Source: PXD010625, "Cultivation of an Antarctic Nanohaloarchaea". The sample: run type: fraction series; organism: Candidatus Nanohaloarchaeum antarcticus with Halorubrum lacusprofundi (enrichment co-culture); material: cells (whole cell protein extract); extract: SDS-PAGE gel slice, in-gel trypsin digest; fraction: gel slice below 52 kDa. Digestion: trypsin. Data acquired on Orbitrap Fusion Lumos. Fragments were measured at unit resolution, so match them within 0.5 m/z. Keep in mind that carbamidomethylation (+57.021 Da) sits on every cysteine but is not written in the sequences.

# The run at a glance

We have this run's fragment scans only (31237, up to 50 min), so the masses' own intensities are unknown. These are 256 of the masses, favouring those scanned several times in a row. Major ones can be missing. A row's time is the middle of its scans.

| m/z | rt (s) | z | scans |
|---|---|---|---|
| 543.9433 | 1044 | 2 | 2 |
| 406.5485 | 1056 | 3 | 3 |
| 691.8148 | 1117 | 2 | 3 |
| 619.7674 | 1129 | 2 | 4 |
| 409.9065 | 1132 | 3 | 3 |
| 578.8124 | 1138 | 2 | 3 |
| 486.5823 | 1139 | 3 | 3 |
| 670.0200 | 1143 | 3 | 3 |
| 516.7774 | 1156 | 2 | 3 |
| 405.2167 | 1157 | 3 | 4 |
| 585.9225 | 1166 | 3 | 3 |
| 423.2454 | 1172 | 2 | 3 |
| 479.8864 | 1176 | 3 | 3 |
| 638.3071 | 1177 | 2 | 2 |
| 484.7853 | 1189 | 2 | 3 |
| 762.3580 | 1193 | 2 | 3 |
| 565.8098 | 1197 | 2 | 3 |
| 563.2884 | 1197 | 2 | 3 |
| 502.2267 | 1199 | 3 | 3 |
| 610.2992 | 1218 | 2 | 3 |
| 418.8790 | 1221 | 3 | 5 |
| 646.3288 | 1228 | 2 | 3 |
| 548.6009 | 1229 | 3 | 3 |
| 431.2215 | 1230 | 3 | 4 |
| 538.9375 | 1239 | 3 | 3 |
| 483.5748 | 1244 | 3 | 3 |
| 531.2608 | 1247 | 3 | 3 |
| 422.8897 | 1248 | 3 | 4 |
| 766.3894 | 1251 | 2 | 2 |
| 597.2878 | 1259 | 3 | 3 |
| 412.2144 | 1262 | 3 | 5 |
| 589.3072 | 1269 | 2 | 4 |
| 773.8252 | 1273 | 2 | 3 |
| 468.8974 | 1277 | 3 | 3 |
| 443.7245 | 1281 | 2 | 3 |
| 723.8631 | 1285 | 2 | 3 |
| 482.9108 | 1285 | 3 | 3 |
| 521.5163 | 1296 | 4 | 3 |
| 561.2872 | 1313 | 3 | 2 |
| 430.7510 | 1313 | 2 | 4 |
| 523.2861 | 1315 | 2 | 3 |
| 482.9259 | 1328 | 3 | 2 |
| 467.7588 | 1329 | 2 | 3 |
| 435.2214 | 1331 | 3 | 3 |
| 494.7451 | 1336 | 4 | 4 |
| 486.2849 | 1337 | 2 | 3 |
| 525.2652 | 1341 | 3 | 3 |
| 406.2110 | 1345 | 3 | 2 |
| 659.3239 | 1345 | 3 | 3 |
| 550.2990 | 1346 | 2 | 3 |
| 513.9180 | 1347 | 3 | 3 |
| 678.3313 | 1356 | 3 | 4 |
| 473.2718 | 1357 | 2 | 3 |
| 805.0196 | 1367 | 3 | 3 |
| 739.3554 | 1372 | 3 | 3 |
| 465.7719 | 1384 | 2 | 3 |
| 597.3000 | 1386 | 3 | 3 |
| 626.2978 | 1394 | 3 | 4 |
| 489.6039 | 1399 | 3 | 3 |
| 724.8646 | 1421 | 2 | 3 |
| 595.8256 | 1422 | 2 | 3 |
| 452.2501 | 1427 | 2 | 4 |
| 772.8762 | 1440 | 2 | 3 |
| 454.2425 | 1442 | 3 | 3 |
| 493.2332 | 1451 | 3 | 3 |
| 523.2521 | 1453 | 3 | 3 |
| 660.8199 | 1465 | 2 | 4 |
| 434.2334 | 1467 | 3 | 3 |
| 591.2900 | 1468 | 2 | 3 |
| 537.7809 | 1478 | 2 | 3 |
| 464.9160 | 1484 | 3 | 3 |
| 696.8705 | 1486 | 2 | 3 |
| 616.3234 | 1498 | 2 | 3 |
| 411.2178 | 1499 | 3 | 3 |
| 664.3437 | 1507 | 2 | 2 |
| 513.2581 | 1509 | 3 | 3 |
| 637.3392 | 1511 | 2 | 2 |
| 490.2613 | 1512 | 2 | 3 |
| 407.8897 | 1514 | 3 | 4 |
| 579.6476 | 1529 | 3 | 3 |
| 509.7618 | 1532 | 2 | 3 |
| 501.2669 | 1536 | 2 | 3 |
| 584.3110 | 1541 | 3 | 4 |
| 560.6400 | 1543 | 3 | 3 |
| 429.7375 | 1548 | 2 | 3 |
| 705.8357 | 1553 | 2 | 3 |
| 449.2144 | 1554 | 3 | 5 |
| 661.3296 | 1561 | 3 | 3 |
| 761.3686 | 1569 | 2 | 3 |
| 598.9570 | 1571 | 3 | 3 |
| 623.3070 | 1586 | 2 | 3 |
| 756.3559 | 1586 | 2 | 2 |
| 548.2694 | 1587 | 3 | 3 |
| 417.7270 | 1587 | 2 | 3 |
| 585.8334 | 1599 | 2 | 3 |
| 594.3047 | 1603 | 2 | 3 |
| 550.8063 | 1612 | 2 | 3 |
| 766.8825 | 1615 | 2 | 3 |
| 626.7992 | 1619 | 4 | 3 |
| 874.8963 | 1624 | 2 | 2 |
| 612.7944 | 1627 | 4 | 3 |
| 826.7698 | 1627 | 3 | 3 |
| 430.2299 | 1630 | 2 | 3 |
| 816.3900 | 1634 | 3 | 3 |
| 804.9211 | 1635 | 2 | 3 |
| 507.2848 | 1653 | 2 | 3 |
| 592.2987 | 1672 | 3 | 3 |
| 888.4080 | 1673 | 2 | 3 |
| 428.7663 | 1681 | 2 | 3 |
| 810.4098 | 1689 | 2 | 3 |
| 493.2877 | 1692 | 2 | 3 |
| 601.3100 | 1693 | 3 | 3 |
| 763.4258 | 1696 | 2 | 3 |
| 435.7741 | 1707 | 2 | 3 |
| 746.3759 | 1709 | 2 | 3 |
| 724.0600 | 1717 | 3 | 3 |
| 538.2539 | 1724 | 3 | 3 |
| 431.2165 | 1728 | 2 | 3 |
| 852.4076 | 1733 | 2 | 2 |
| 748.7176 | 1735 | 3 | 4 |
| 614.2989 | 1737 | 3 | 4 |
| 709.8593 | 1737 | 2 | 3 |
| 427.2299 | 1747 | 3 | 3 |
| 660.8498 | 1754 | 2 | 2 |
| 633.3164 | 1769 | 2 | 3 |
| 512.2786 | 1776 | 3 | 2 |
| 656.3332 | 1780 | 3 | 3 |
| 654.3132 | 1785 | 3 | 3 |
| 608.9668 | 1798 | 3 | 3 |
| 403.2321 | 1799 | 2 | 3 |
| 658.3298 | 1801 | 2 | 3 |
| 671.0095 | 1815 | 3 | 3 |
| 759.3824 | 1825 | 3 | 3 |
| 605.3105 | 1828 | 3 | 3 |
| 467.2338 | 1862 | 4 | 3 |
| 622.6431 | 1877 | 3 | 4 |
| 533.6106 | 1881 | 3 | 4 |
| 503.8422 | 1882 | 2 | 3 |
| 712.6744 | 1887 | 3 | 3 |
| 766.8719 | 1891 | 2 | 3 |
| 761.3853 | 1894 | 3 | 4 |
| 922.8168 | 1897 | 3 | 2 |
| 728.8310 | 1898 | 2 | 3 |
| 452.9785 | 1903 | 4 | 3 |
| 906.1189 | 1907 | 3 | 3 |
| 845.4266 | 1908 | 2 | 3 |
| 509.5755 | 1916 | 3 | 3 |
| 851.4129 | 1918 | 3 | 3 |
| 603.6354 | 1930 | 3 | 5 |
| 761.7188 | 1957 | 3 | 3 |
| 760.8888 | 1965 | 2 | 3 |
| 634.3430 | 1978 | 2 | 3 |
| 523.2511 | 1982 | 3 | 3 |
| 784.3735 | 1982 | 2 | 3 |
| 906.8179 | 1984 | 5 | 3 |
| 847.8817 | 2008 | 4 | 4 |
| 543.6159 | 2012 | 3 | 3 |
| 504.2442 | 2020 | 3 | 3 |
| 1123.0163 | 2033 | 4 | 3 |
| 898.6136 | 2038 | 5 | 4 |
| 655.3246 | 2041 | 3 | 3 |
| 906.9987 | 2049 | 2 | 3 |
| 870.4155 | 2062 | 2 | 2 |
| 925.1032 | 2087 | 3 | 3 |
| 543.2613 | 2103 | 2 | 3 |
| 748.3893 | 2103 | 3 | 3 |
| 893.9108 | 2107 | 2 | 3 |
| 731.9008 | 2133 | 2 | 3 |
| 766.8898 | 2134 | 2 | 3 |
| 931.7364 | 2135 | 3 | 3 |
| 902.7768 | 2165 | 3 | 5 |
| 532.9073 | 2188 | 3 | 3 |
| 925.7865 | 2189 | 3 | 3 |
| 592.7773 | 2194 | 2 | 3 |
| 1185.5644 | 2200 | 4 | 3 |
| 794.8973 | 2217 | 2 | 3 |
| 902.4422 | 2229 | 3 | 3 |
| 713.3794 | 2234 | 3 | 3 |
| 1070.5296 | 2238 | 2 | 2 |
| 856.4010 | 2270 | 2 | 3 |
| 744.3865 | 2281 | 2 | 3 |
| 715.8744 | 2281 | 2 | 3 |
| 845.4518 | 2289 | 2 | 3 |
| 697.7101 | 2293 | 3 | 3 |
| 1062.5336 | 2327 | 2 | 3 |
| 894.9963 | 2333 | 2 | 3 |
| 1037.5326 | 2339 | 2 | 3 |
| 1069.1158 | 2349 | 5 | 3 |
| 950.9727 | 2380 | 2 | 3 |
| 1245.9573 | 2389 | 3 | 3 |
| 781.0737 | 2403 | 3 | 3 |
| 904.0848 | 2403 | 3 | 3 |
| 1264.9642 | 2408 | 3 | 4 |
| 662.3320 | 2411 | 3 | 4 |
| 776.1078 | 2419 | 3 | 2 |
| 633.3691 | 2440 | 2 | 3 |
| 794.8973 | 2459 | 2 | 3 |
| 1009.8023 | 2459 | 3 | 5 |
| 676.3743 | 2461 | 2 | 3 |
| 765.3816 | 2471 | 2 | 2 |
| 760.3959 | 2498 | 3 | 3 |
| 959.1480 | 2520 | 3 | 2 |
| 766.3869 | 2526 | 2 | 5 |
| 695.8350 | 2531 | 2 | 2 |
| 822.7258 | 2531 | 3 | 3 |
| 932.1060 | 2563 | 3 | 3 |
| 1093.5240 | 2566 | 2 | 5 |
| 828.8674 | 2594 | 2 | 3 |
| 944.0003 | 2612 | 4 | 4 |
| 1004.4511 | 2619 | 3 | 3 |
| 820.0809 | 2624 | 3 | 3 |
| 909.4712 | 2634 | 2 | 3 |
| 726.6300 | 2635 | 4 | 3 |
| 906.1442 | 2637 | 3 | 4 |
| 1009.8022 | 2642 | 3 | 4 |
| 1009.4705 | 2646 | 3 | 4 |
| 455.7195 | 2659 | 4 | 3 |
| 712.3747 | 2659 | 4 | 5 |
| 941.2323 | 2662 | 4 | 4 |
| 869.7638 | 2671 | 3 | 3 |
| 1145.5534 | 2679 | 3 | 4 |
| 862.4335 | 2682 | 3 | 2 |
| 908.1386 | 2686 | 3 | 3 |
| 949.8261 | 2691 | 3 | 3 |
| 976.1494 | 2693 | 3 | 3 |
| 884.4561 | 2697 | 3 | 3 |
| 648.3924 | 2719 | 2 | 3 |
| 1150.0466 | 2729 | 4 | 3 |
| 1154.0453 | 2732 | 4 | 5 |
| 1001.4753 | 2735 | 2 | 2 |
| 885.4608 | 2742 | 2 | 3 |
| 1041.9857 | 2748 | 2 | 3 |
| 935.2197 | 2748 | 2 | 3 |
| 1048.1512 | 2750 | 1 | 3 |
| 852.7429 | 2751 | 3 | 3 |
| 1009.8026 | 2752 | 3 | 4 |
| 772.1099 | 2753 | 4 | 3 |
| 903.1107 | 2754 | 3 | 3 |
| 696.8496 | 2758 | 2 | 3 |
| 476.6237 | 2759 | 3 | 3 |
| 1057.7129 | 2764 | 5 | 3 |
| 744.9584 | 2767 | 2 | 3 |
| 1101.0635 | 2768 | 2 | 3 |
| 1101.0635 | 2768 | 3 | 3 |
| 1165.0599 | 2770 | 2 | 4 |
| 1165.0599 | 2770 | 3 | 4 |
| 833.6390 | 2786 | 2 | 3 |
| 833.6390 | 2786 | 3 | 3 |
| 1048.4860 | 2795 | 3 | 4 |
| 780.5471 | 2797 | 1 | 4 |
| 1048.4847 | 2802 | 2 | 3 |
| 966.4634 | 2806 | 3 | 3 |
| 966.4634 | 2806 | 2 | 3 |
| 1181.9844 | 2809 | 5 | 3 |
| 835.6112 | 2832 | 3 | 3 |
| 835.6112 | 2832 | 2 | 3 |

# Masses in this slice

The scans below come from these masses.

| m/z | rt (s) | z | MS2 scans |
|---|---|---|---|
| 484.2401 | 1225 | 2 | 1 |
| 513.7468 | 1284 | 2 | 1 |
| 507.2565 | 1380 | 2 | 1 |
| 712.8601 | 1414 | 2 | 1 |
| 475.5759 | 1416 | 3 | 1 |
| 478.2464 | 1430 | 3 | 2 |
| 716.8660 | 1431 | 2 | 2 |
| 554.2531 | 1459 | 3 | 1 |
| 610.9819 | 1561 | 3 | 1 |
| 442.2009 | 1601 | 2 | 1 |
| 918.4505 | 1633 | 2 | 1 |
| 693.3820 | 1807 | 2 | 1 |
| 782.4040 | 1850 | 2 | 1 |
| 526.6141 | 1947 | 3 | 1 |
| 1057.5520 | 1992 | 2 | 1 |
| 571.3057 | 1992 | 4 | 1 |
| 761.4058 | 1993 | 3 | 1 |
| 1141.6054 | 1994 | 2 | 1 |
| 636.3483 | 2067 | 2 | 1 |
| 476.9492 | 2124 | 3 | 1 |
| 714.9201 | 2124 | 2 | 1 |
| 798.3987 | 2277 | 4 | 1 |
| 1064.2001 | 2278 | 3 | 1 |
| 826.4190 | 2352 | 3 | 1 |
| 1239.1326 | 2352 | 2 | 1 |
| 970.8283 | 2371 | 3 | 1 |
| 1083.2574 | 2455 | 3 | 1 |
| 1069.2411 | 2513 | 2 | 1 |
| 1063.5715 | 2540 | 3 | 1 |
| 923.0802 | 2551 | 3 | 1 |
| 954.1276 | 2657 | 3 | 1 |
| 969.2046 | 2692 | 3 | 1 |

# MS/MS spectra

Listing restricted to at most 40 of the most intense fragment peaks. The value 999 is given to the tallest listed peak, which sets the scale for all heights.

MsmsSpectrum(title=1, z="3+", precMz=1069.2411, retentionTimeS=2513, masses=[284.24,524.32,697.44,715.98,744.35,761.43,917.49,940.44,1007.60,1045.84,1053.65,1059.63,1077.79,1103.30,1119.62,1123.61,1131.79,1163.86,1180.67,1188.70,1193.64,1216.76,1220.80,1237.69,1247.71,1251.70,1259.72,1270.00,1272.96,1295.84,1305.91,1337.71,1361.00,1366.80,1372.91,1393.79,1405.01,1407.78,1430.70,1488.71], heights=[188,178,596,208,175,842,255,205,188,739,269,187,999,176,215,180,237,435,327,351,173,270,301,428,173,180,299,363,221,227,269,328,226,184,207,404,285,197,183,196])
Fragment ions: y6 761.43, y13 1430.70, y20++ 1077.79, y22++ 1163.86, y24++ 1270.00, y27++ 1405.01, b3 284.24, y6-NH3 744.35, b12-NH3 1131.79
Possible peptides: {"LLGIAQAVLGDPSLVVLDEPASGLDPGM(+15.99)RER picked at isotope +1": "weak, 50%", "LLGIAQAVLGDPSLVVLDEPASGLDP(+15.99)GMRER picked at isotope +1": "very weak, 10%"}
These differ only in where the modification sits.

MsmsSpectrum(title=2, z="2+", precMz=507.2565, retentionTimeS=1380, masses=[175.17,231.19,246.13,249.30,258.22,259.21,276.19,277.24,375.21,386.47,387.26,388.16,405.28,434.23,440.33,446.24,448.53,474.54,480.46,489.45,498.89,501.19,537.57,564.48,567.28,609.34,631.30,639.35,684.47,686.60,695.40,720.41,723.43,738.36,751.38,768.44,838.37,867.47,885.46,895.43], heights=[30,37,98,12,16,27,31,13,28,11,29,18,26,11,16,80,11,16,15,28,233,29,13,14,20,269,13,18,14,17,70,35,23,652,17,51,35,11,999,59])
Fragment ions: y1 175.17, y2 246.13, y3 375.21, y4 446.24, y5 609.34, y6 738.36, y7 885.46, b2 276.19, b3 405.28, b5 639.35, b6 768.44, y6-H2O 720.41, b2-NH3 259.21, b3-H2O 387.26
Possible peptides: {"KFEYAEAR": "very strong, 99%"}

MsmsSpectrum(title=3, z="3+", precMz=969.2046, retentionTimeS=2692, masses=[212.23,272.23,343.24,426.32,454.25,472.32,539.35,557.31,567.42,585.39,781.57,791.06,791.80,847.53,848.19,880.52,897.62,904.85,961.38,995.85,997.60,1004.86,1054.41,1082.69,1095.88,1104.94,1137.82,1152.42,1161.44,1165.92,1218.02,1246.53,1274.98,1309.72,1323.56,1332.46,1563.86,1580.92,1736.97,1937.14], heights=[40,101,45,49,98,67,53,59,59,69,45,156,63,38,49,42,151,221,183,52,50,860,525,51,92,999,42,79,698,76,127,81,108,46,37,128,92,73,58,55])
Fragment ions: y2 272.23, y7 897.62, y14 1580.92, y14++ 791.06, y15++ 847.53, y16++ 904.85, y17++ 961.38, y18++ 1004.86, y19++ 1054.41, y20++ 1104.94, y21++ 1161.44, y22++ 1218.02, y23++ 1246.53, y24++ 1274.98, y25++ 1332.46, b5 472.32, b6 585.39, y14-NH3 1563.86, y20-H2O++ 1095.88, y21-H2O++ 1152.42, y25-H2O++ 1323.56, b5-H2O 454.25, b6-H2O 567.42, b8-H2O 781.57
Possible peptides: {"EIDGGLLTVSLNLPAVVTTDLRLNEPR": "very strong, 99%"}

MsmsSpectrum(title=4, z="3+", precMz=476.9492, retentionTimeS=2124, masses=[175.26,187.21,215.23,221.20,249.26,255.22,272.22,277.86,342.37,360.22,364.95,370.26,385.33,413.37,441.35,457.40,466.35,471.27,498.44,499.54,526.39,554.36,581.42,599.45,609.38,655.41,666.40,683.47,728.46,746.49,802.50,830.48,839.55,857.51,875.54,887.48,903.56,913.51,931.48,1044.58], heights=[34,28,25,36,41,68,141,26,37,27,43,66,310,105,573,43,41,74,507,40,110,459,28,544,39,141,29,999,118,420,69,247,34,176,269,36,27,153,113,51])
Fragment ions: y1 175.26, y2 272.22, y3 385.33, y4 498.44, y5 599.45, y6 746.49, y7 875.54, b3 370.26, b4 441.35, b4++ 221.20, b5 554.36, b5++ 277.86, b6 683.47, b7 830.48, b8 931.48, b8++ 466.35, b9 1044.58, y2-NH3 255.22, y5-H2O 581.42, y6-H2O 728.46, y6-H2O++ 364.95, y7-H2O 857.51, b6-NH3 666.40, b8-H2O 913.51, b8-H2O++ 457.40, a4 413.37, a5 526.39, a6 655.41, y4 M+1 499.54
Possible peptides: {"RVNALEFTLLPR": "very strong, 99%"}

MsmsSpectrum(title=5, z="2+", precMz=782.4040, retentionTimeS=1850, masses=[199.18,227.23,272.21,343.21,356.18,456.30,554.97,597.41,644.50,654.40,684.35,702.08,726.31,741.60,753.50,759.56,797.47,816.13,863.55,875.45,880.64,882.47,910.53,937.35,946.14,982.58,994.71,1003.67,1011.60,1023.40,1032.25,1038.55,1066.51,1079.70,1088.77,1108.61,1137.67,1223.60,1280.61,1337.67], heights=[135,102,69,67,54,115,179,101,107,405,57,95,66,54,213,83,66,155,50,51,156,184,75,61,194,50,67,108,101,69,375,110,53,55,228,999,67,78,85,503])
Fragment ions: y2 272.21, y5 597.41, y6 654.40, y7 753.50, y8 882.47, y9 1011.60, y10 1108.61, y10++ 554.97, y11 1223.60, y12 1280.61, y13 1337.67, b2 227.23, b5 456.30, b9 910.53, a2 199.18
Possible peptides: {"LLGGDPEEVGPEVPR": "very strong, 99%"}

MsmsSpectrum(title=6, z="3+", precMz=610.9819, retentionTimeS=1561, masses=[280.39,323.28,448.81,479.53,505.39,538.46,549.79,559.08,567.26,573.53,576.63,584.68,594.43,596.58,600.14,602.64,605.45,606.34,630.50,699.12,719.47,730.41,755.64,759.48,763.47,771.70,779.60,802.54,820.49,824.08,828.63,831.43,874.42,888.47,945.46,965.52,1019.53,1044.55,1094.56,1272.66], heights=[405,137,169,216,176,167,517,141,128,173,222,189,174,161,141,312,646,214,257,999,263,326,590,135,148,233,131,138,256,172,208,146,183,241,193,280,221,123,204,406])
Fragment ions: y4++ 280.39, y8++ 479.53, y10++ 594.43, y11+++ 448.81, b7 759.48, b8 874.42, b9 945.46, b10 1044.55, b12 1272.66, b14++ 779.60, prec-H2O+++ 605.45
Possible peptides: {"GTLTDRDDAVIDERVR": "very strong, 99%"}

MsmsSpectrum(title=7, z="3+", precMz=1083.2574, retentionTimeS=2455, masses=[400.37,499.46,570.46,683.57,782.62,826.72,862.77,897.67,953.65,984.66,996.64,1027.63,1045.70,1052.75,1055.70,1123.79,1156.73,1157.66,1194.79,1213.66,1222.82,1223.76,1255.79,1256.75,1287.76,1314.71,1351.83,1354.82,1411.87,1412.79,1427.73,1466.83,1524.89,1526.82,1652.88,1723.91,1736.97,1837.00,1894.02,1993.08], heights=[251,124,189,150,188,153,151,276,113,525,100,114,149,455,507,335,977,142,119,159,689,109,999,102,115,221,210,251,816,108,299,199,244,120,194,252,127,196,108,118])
Fragment ions: y4 400.37, y5 499.46, y6 570.46, y7 683.57, y8 782.62, y9 897.67, y10 984.66, y11 1055.70, y12 1156.73, y13 1255.79, y14 1354.82, y15 1411.87, y16 1524.89, y32+++ 1045.70, b9 953.65, b10 1052.75, b11 1123.79, b12 1222.82, b13 1351.83, b14 1466.83, b16 1652.88, b17 1723.91, b17++ 862.77, b18 1837.00, b19 1894.02, b20 1993.08, a12 1194.79, y12 M+1 1157.66, b12 M+1 1223.76, y13 M+1 1256.75, y15 M+1 1412.79
Possible peptides: {"LIAEGVDRVVAVEDGEALGVVTASDVLAVGAPR": "very strong, 99%"}

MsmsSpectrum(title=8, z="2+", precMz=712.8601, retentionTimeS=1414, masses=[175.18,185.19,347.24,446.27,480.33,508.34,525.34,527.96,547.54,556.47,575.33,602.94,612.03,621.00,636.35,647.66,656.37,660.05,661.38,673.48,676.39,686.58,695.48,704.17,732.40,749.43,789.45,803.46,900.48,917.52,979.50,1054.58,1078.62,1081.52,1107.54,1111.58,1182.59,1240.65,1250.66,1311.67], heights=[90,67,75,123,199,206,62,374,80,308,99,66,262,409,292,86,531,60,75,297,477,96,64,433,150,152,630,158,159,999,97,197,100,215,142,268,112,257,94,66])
Fragment ions: y1 175.18, y3 347.24, y4 446.27, y5 575.33, y6 676.39, y7 789.45, y8 917.52, y9 1054.58, y9++ 527.96, y10 1111.58, y10++ 556.47, y11 1240.65, y11++ 621.00, y12 1311.67, y12++ 656.37, b2 185.19, b5 508.34, b6 636.35, b7 749.43, b9 979.50, b10 1078.62, b12 1250.66, y8-NH3 900.48, y10-H2O++ 547.54, y11-H2O++ 612.03, b7-NH3 732.40, a5 480.33, prec-H2O++ 704.17
Possible peptides: {"IAEGHQITEVGDR": "very strong, 99%"}

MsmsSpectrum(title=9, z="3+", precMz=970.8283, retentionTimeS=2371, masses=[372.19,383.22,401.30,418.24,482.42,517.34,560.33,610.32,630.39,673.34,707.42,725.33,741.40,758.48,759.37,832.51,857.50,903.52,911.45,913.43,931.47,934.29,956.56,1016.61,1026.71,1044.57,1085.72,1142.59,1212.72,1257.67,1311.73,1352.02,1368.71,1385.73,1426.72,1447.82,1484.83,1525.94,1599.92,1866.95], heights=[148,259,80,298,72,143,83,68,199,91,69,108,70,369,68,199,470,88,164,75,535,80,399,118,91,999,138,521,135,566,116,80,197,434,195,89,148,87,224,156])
Fragment ions: y4 418.24, y5 517.34, y6 630.39, y7 758.48, y8 857.50, y9 956.56, y10 1085.72, y11 1142.59, y12 1257.67, y13 1385.73, y14 1484.83, y15 1599.92, y18 1866.95, y18++ 934.29, b3 372.19, b7 832.51, b8 931.47, b9 1044.57, b11 1212.72, b12 1311.73, b13 1426.72, b14 1525.94, y4-NH3 401.30, y7-NH3 741.40, a8 903.52, a9 1016.61, b26++ or y13-NH3 1368.71, y7 M+1 759.37
Possible peptides: {"SHFPSFEVIPAVDVQDGEVVQLVGGER": "very strong, 99%"}

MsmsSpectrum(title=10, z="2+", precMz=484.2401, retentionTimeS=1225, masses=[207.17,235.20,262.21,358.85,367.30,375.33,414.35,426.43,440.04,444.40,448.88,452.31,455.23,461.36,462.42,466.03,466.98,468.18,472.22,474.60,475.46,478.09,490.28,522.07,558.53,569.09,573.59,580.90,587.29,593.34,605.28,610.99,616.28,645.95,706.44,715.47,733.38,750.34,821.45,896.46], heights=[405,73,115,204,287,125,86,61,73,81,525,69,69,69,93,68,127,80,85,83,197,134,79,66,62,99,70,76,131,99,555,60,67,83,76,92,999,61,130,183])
Fragment ions: y2 262.21, y3 375.33, y4 490.28, y5 605.28, y6 733.38, y6++ 367.30, y7 896.46, y7++ 448.88, b2 235.20, b5 593.34, b6 706.44, b7 821.45, y4-H2O 472.22, y5-H2O 587.29, y6-H2O 715.47, b4-NH3 461.36, a2 207.17, prec-H2O++ 475.46
Possible peptides: {"AYKDDIDK": "very strong, 99%"}

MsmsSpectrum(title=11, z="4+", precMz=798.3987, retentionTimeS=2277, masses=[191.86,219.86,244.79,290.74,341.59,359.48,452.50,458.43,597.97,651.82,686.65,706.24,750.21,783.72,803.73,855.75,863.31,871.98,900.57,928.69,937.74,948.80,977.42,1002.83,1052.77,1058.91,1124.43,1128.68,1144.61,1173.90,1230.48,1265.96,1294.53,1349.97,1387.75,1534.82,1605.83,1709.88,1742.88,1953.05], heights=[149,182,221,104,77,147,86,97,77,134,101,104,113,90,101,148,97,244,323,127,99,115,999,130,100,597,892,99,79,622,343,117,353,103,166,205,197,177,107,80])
Fragment ions: y9 1128.68, y12 1387.75, y13 1534.82, y14 1605.83, y14++ 803.73, y15 1742.88, y15++ 871.98, y16++ 928.69, y17 1953.05, y17++ 977.42, y17+++ 651.82, y18++ 1058.91, y18+++ 706.24, y19++ 1124.43, y20++ 1173.90, y21++ 1230.48, y22++ 1265.96, y23++ 1294.53, b5-H2O 458.43, y23+++ or y15-H2O++ 863.31
Possible peptides: {"SMASVQGALVMYPIHAFGSDAQKEEWLPK": "strong, 90%"}

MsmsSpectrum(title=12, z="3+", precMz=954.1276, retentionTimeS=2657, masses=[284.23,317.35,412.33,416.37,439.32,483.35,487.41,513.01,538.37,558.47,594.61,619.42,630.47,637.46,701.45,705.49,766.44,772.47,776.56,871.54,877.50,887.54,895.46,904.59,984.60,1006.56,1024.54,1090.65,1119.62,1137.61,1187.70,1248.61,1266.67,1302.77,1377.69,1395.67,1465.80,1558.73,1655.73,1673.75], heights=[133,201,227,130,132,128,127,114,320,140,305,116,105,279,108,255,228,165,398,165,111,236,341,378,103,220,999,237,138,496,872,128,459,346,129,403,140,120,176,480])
Fragment ions: y3 317.35, y4 416.37, y5 487.41, y6 558.47, y7 705.49, y8 776.56, y9 904.59, y10 1090.65, y11 1187.70, y11++ 594.61, y12 1302.77, y13 1465.80, b4 439.32, b5 538.37, b6 637.46, b7 766.44, b8 895.46, b9 1024.54, b9++ 513.01, b10 1137.61, b11 1266.67, b12 1395.67, b13 1558.73, b14 1673.75, b3-H2O 284.23, b6-H2O 619.42, b8-H2O 877.50, b9-H2O 1006.56, b10-H2O 1119.62, b11-H2O 1248.61, b12-H2O 1377.69, b14-H2O 1655.73, y9-NH3 or y23+++ 887.54
Possible peptides: {"EATHVVEEELEEYDPWQAFAAVLGK": "very strong, 99%"}

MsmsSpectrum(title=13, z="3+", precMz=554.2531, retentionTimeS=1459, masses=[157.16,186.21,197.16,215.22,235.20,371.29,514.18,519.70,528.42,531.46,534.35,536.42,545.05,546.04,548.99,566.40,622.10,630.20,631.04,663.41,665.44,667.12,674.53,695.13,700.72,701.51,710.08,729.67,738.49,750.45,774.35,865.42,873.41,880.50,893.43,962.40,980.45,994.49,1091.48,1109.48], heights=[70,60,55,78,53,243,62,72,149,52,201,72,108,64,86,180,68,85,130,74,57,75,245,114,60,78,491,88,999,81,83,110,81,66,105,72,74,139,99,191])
Fragment ions: y3 371.29, y3++ 186.21, y4 534.35, y5 663.41, y6 750.45, y7 865.42, y8 994.49, y9++ 566.40, y10++ 631.04, y11++ 674.53, y12++ 710.08, y1-H2O 157.16, y11-H2O++ 665.44, b8-H2O 893.43, b9-H2O 980.45, b10-H2O 1109.48, a2 215.22
Possible peptides: {"ELASEHEDSEYPVR": "very strong, 99%"}

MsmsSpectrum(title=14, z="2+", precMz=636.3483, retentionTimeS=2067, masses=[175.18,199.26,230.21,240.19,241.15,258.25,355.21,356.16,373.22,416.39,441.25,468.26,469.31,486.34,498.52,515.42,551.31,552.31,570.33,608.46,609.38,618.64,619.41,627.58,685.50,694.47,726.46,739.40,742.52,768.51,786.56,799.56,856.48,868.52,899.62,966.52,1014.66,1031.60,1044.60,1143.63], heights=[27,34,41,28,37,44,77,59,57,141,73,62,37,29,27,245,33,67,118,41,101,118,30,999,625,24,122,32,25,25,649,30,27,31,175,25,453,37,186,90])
Fragment ions: y1 175.18, y4 416.39, y5 515.42, y7 685.50, y8 786.56, y9 899.62, y10 1014.66, y11 1143.63, b2 258.25, b3 373.22, b4 486.34, b8 856.48, y8-H2O 768.51, b2-H2O 240.19, b2-NH3 241.15, b3-H2O 355.21, b4-H2O 468.26, b5-NH3 570.33, b7-H2O 739.40, b10-H2O 966.52, a2 230.21, prec-H2O++ 627.58
Possible peptides: {"QEDLTGIVGAIR": "very strong, 99%"}

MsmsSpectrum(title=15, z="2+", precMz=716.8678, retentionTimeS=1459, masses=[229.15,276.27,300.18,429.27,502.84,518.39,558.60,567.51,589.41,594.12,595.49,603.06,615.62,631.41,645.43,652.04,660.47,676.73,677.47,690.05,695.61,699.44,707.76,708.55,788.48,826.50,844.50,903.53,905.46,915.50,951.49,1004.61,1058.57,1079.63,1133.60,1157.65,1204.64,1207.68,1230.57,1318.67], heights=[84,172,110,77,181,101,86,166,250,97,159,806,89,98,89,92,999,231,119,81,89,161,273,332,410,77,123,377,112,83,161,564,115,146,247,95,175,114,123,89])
Fragment ions: y2 276.27, y4 518.39, y5 589.41, y6 660.47, y7 788.48, y8 903.53, y9 1004.61, y9++ 502.84, y10 1133.60, y10++ 567.51, y11 1204.64, y11++ 603.06, b2 229.15, b3 300.18, b4 429.27, b6 645.43, b8 844.50, b9 915.50, b11 1157.65, b8-H2O 826.50, prec-H2O++ 707.76
Possible peptides: {"LDAETDKAALETR": "very strong, 99%"}

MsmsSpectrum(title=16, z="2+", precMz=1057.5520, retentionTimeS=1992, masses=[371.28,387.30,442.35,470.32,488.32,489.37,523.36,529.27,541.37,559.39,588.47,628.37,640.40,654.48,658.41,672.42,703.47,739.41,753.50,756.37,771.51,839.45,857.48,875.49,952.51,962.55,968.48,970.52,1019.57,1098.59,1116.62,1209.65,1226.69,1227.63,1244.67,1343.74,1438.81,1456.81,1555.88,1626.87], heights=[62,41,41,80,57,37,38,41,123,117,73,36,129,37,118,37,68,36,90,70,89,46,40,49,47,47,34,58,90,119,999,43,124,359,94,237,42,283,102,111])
Fragment ions: y4 489.37, y5 588.47, y6 703.47, y8 875.49, y9 962.55, y10 1019.57, y11 1116.62, y12 1244.67, y13 1343.74, y13++ 672.42, y14 1456.81, y15 1555.88, y16 1626.87, b5 488.32, b6 559.39, b7 658.41, b8 771.51, y8-H2O 857.48, y11-H2O 1098.59, y12-H2O 1226.69, y12-NH3 1227.63, y14-H2O 1438.81, b4-H2O 371.28, b5-H2O 470.32, b6-H2O 541.37, b7-H2O 640.40, b8-H2O 753.50, a10 970.52
Possible peptides: {"TADTVAVLVQPGSGDDVQTLK": "very strong, 99%"}

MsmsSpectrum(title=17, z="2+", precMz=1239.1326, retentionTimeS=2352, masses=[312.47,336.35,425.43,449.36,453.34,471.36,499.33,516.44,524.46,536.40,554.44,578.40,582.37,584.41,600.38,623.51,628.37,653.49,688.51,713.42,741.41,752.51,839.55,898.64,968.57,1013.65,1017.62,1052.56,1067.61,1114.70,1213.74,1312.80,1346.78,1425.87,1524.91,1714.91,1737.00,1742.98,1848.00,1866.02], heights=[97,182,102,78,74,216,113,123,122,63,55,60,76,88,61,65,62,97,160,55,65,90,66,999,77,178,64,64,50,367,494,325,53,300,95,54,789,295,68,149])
Fragment ions: y5 516.44, y7 688.51, y9 898.64, y10 1013.65, y11 1114.70, y12 1213.74, y13 1312.80, y14 1425.87, y15 1524.91, y17 1737.00, y18 1866.02, b3 336.35, b4 499.33, b6 741.41, b9 1052.56, y18-H2O 1848.00, b12-NH3 1346.78, a4 471.36, a5 584.41, a6 713.42
Possible peptides: {"YDGYIEPDVLVVTDPIGDAQAVK": "strong, 90%"}

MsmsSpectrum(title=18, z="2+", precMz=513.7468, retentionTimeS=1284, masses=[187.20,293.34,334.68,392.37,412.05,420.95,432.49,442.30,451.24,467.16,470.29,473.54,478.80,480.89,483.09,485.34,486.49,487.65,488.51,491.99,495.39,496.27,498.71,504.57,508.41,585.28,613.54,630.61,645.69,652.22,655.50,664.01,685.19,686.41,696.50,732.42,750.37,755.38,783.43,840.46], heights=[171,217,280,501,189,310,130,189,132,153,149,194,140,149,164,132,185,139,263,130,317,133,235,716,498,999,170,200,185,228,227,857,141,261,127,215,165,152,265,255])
Fragment ions: y5 585.28, y5++ 293.34, y6 686.41, y7 783.43, y7++ 392.37, y8 840.46, y8++ 420.95, b2 187.20, b5 442.30, y4-H2O 470.29, prec-H2O++ 504.57
Possible peptides: {"DAGPTPPSER": "moderate, 80%"}

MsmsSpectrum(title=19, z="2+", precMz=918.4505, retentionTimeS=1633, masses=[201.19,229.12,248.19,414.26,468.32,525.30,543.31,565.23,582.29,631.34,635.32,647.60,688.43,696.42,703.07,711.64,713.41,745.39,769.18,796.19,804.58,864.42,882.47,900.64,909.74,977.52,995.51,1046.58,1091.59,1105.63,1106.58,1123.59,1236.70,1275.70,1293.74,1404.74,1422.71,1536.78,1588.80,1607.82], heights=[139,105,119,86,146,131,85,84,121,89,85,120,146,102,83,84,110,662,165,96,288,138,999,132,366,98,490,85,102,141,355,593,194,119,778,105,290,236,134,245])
Fragment ions: y2 248.19, y4 468.32, y5 631.34, y6 688.43, y7 745.39, y8 882.47, y9 995.51, y10 1123.59, y11 1236.70, y12 1293.74, y12++ 647.60, y13 1422.71, y14 1536.78, y14++ 769.18, y15 1607.82, y15++ 804.58, b2 229.12, b4 414.26, b5 543.31, b7 713.41, b10 1091.59, b15 1588.80, y8-H2O 864.42, y9-H2O 977.52, y10-H2O 1105.63, y10-NH3 1106.58, y12-H2O 1275.70, y13-H2O 1404.74, y13-H2O++ 703.07, b5-H2O 525.30, b6-H2O 582.29, b7-NH3 696.42, a2 201.19, prec-H2O++ 909.74
Possible peptides: {"EVANEGIQIHGGYGYTK": "very strong, 99%"}

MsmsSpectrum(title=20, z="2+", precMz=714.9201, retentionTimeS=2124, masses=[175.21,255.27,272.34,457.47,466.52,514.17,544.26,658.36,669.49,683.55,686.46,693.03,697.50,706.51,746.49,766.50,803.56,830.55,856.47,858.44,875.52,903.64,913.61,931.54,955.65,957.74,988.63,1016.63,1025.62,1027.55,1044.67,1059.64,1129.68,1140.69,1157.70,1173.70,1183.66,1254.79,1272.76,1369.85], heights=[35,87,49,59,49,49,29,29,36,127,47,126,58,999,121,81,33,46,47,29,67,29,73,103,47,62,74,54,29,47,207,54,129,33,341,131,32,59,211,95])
Same neutral mass as scan 4, at another charge and at about the same time. Shared peaks include scan 4's b6, b7, b8, b9, y1, y2, y6 and y7.
Fragment ions: y1 175.21, y2 272.34, y6 746.49, y7 875.52, y8 988.63, y9 1059.64, y10 1173.70, y11 1272.76, b6 683.55, b7 830.55, b8 931.54, b9 1044.67, b10 1157.70, y2-NH3 255.27, y7-NH3 858.44, b8-H2O 913.61, b9-NH3 1027.55, b10-NH3 1140.69, a8 903.64, a9 1016.63, a10 1129.68
Possible peptides: {"RVNALEFTLLPR": "very strong, 99%"}

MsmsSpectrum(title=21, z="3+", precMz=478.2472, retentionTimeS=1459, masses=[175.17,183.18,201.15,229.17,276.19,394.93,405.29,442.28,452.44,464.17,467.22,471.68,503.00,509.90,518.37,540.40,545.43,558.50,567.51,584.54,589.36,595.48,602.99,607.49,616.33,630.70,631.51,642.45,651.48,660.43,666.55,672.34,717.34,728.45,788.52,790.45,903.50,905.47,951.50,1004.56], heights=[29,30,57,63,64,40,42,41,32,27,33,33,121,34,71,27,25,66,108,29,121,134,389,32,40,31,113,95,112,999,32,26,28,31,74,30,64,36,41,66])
Same neutral mass as scan 15, in a different charge state and at about the same time. Recurring here: that scan's y4, y5, y7, y8, y9, y9++, y10++ and y11++.
Fragment ions: y1 175.17, y2 276.19, y3 405.29, y4 518.37, y5 589.36, y7 788.52, y7++ 394.93, y8 903.50, y8++ 452.44, y9 1004.56, y9++ 503.00, y10++ 567.51, y11++ 602.99, b2 229.17, y6-H2O 642.45, y12-H2O++ 651.48, a2 201.15, y6 or y12++ 660.43
Possible peptides: {"LDAETDKAALETR": "very strong, 99%"}

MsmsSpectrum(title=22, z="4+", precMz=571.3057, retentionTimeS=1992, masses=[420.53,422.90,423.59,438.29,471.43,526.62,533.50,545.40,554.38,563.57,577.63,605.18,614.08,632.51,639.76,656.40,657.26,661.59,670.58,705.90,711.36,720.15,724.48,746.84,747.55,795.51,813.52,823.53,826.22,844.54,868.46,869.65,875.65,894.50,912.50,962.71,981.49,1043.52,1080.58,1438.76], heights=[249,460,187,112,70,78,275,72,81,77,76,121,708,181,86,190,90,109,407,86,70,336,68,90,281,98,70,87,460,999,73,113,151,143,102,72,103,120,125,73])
Fragment ions: y4 420.53, y5 533.50, y6 632.51, y7 747.55, y8 844.54, y8++ 422.90, y16++ 869.65, y17++ 962.71, b5 545.40, b11++ 614.08, b12++ 670.58, b13 1438.76, b13++ 720.15, b15++ 826.22, b16++ 875.65, y11-H2O++ 577.63, b11-H2O++ 605.18, b12-H2O++ 661.59
Possible peptides: {"TGSLWATEKHDIVPDVLTTAK": "strong, 90%"}

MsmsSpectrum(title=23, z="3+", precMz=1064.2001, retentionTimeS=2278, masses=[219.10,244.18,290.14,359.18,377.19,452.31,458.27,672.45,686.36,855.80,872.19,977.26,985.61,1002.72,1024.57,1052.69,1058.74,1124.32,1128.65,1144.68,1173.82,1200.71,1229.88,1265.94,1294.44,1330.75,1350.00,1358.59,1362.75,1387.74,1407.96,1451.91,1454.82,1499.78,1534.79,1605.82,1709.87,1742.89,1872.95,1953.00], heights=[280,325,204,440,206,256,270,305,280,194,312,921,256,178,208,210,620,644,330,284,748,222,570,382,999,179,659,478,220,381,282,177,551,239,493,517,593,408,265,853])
Same neutral mass as scan 11, at another charge and at about the same time. The peaks in common include that scan's y15++, y17, y17++, y18++, y19++, y20++, y22++ and y23++.
Fragment ions: y2 244.18, y5 672.45, y9 1128.65, y11 1330.75, y12 1387.74, y13 1534.79, y14 1605.82, y15 1742.89, y15++ 872.19, y17 1953.00, y17++ 977.26, y18++ 1058.74, y19++ 1124.32, y20++ 1173.82, y21++ 1229.88, y22++ 1265.94, y23++ 1294.44, y24++ 1358.59, y25++ 1407.96, b2 219.10, b3 290.14, b4 377.19, y27-H2O+++ 985.61, b4-H2O 359.18, b5-H2O 458.27
Possible peptides: {"SMASVQGALVMYPIHAFGSDAQKEEWLPK": "very strong, 99%"}

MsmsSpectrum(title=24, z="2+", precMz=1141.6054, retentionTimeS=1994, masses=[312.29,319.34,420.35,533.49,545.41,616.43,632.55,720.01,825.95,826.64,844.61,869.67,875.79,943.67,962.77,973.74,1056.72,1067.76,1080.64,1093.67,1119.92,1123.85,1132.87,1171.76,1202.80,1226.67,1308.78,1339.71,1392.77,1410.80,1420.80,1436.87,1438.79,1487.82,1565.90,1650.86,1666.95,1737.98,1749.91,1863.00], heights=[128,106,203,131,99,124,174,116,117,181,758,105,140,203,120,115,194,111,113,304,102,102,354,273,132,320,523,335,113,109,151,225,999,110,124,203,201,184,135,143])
The same neutral mass as scan 22, in a different charge state and at about the same time. Recurring here: that scan's b15++, b16++, y4, y5, y6, y8, y16++ and y17++.
Fragment ions: y3 319.34, y4 420.35, y5 533.49, y6 632.55, y8 844.61, y9 943.67, y10 1056.72, y11 1171.76, y12 1308.78, y13 1436.87, y14 1565.90, y15 1666.95, y16 1737.98, y16++ 869.67, y17++ 962.77, b5 545.41, b6 616.43, b11 1226.67, b12 1339.71, b13 1438.79, b13++ 720.01, b15 1650.86, b15++ 825.95, b16 1749.91, b16++ 875.79, b17 1863.00, b10-H2O 1093.67, b13-H2O 1420.80, a13 1410.80, prec-H2O++ 1132.87
Possible peptides: {"TGSLWATEKHDIVPDVLTTAK": "very strong, 99%"}

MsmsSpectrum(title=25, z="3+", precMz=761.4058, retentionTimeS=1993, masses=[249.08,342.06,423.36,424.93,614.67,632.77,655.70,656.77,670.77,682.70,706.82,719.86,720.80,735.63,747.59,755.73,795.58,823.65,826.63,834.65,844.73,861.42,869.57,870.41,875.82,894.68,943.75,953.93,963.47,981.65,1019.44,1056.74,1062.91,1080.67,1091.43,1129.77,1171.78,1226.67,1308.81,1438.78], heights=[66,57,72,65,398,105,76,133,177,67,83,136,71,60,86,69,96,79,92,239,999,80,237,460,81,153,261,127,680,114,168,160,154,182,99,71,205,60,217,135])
The same neutral mass as scan 24, at another charge and at about the same time. Shared peaks include that scan's b16++, y6, y8, y9, y10, y11, y12 and y16++.
Fragment ions: y6 632.77, y7 747.59, y8 844.73, y9 943.75, y10 1056.74, y11 1171.78, y12 1308.81, y16++ 869.57, y18++ 1019.44, y19++ 1062.91, y20++ 1091.43, b11 1226.67, b12++ 670.77, b13 1438.78, b13++ 719.86, b16++ 875.82, y17-H2O++ 953.93, prec-H2O+++ 755.73
Possible peptides: {"TGSLWATEKHDIVPDVLTTAK": "very strong, 99%"}

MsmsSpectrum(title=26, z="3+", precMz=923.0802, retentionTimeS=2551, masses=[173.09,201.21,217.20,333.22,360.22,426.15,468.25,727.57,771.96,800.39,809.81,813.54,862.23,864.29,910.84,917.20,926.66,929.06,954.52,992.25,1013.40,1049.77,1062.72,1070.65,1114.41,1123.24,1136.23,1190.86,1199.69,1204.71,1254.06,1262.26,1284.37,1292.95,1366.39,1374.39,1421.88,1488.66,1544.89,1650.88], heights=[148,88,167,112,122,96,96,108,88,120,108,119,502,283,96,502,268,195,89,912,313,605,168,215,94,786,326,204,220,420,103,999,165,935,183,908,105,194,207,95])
Fragment ions: y3 333.22, y12 1421.88, y15++ 862.23, y16++ 926.66, y17++ 992.25, y18++ 1049.77, y19++ 1123.24, y20++ 1204.71, y21++ 1262.26, b3 360.22, b15++ 910.84, a2 217.20, y14-H2O++ or y14-NH3++ 809.81, prec-H2O+++ 917.20
Possible peptides: {"MLDYFDMESTLSEEERMLVDSAR": "strong, 90%"}

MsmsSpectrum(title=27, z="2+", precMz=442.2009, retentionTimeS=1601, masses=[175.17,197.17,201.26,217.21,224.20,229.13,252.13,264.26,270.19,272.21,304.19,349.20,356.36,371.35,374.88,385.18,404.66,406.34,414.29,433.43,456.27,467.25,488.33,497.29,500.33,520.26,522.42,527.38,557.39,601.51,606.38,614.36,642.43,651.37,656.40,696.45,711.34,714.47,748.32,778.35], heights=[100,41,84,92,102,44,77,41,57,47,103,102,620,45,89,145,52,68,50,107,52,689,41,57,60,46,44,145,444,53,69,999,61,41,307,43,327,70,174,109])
Fragment ions: y1 175.17, y2 304.19, y3 467.25, y4 614.36, y5 711.34, y5++ 356.36, y6++ 385.18, b3 270.19, b3-H2O 252.13, prec-H2O++ 433.43
Possible peptides: {"DGPFYER": "very strong, 99%"}

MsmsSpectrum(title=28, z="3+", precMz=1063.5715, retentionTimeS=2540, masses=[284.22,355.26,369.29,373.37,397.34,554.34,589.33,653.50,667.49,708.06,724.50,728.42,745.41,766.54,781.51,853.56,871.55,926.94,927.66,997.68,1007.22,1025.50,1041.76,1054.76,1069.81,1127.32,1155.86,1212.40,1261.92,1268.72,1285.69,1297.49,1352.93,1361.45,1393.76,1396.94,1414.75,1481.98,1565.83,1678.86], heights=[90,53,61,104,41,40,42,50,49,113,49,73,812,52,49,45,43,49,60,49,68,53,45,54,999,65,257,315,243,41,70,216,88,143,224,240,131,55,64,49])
Fragment ions: y6 745.41, y6++ 373.37, y12 1285.69, y13 1414.75, y13++ 708.06, y16++ 871.55, y20++ 1069.81, y21++ 1127.32, y22++ 1155.86, y23++ 1212.40, y24++ 1261.92, y25++ 1297.49, y26++ 1361.45, y27++ 1396.94, y29++ 1481.98, b3 284.22, b4 397.34, b7 667.49, b8 766.54, b15++ 724.50, y6-NH3 728.42, y12-NH3 1268.72, a4 369.29
Possible peptides: {"LLGIAQAVLGDPSLVVLDEPASGLDPGMRER": "strong, 90%"}

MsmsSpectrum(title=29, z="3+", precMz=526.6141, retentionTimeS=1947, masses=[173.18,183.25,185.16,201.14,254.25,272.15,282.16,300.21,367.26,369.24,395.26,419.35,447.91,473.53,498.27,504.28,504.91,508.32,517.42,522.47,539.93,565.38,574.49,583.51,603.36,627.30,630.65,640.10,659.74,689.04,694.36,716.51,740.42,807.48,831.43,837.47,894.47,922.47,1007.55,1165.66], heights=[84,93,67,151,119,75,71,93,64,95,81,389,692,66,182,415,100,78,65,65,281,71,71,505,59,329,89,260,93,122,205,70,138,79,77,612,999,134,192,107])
Fragment ions: y3 369.24, y3++ 185.16, y4 498.27, y5 627.30, y6 740.42, y7 837.47, y7++ 419.35, y8 894.47, y8++ 447.91, y9 1007.55, y9++ 504.28, y10++ 539.93, y11 1165.66, y11++ 583.51, y12++ 640.10, b2 201.14, b3 300.21, y11-H2O++ 574.49, b3-H2O 282.16, b4-H2O 395.26, a2 173.18, a3 272.15
Possible peptides: {"EAVLSALGPIEEGHR": "very strong, 99%"}

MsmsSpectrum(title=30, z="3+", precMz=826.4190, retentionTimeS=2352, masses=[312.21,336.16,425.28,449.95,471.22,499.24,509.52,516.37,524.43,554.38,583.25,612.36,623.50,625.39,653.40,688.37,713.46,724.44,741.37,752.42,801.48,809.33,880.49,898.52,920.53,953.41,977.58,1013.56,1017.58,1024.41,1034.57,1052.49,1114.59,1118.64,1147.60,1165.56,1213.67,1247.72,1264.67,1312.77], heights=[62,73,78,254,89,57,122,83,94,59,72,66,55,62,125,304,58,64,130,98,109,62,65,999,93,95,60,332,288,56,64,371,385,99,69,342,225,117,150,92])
The same neutral mass as scan 17, at another charge and at about the same time. Shared peaks include scan 17's b9, y5, y7, y9, y10, y11, y12 and y13.
Fragment ions: y5 516.37, y7 688.37, y8 801.48, y9 898.52, y9++ 449.95, y10 1013.56, y11 1114.59, y12 1213.67, y13 1312.77, y14++ 713.46, b3 336.16, b4 499.24, b5 612.36, b6 741.37, b8 953.41, b9 1052.49, b10 1165.56, b11 1264.67, y9-H2O 880.49, b9-H2O 1034.57, b10-H2O 1147.60, a4 471.22, a9 1024.41
Possible peptides: {"YDGYIEPDVLVVTDPIGDAQAVK": "very strong, 99%"}

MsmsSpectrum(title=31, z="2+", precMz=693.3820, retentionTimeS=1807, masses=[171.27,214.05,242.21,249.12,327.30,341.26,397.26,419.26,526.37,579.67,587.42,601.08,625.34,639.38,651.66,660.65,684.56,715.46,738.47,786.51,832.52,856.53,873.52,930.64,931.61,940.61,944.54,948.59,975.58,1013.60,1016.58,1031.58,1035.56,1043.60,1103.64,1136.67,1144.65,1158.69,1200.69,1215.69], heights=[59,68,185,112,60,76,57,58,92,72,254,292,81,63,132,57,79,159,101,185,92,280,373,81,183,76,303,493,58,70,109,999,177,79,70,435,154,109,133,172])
Fragment ions: y5 587.42, y6 715.46, y7 786.51, y8 873.52, y9 944.54, y10 1031.58, y11 1144.65, y12 1215.69, b2 171.27, b3 242.21, y8-NH3 856.53, y10-H2O 1013.60, a4 327.30, prec-H2O++ 684.56
Possible peptides: {"AVAISASAQPIAMR": "very strong, 99%"}

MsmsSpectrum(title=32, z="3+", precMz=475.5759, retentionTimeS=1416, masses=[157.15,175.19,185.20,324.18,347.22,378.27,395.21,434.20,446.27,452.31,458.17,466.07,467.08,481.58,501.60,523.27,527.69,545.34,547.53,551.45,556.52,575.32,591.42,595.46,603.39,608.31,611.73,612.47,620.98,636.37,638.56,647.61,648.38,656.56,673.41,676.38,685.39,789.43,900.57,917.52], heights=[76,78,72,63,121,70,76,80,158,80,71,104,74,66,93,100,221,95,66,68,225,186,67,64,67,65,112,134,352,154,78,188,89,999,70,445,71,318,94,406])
The same neutral mass as scan 8, in a different charge state and at about the same time. The peaks in common include that scan's y5, y6, y7, y8, y9++, y10++, y11++ and y12++.
Fragment ions: y1 175.19, y3 347.22, y4 446.27, y5 575.32, y6 676.38, y7 789.43, y7++ 395.21, y8 917.52, y9++ 527.69, y10++ 556.52, y11++ 620.98, y12++ 656.56, b2 185.20, b6 636.37
Possible peptides: {"IAEGHQITEVGDR": "very strong, 99%"}

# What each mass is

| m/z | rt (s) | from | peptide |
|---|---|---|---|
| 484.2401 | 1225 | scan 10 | AYKDDIDK |
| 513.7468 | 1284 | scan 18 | DAGPTPPSER (uncertain) |
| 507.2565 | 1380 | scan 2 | KFEYAEAR |
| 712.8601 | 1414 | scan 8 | IAEGHQITEVGDR |
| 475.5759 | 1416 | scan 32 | IAEGHQITEVGDR |
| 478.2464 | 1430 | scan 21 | LDAETDKAALETR |
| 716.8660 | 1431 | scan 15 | LDAETDKAALETR |
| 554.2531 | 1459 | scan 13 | ELASEHEDSEYPVR |
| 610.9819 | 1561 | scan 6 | GTLTDRDDAVIDERVR |
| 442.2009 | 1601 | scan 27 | DGPFYER |
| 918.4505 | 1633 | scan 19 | EVANEGIQIHGGYGYTK |
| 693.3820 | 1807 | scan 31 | AVAISASAQPIAMR |
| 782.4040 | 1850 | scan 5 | LLGGDPEEVGPEVPR |
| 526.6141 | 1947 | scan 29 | EAVLSALGPIEEGHR |
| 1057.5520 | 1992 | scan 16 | TADTVAVLVQPGSGDDVQTLK |
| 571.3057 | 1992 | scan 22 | TGSLWATEKHDIVPDVLTTAK |
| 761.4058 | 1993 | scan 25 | TGSLWATEKHDIVPDVLTTAK |
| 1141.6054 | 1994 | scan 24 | TGSLWATEKHDIVPDVLTTAK |
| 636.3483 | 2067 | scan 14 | QEDLTGIVGAIR |
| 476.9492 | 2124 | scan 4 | RVNALEFTLLPR |
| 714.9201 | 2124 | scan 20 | RVNALEFTLLPR |
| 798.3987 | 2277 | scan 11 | SMASVQGALVMYPIHAFGSDAQKEEWLPK |
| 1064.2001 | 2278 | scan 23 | SMASVQGALVMYPIHAFGSDAQKEEWLPK |
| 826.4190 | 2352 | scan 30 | YDGYIEPDVLVVTDPIGDAQAVK |
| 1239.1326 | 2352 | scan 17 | YDGYIEPDVLVVTDPIGDAQAVK |
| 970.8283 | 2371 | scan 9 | SHFPSFEVIPAVDVQDGEVVQLVGGER |
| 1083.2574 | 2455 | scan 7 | LIAEGVDRVVAVEDGEALGVVTASDVLAVGAPR |
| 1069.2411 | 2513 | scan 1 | LLGIAQAVLGDPSLVVLDEPASGLDPGM(+15.99)RER picked at isotope +1 (only a guess) |
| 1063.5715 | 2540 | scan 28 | LLGIAQAVLGDPSLVVLDEPASGLDPGMRER |
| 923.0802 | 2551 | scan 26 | MLDYFDMESTLSEEERMLVDSAR |
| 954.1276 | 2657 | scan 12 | EATHVVEEELEEYDPWQAFAAVLGK |
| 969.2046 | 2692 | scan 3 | EIDGGLLTVSLNLPAVVTTDLRLNEPR |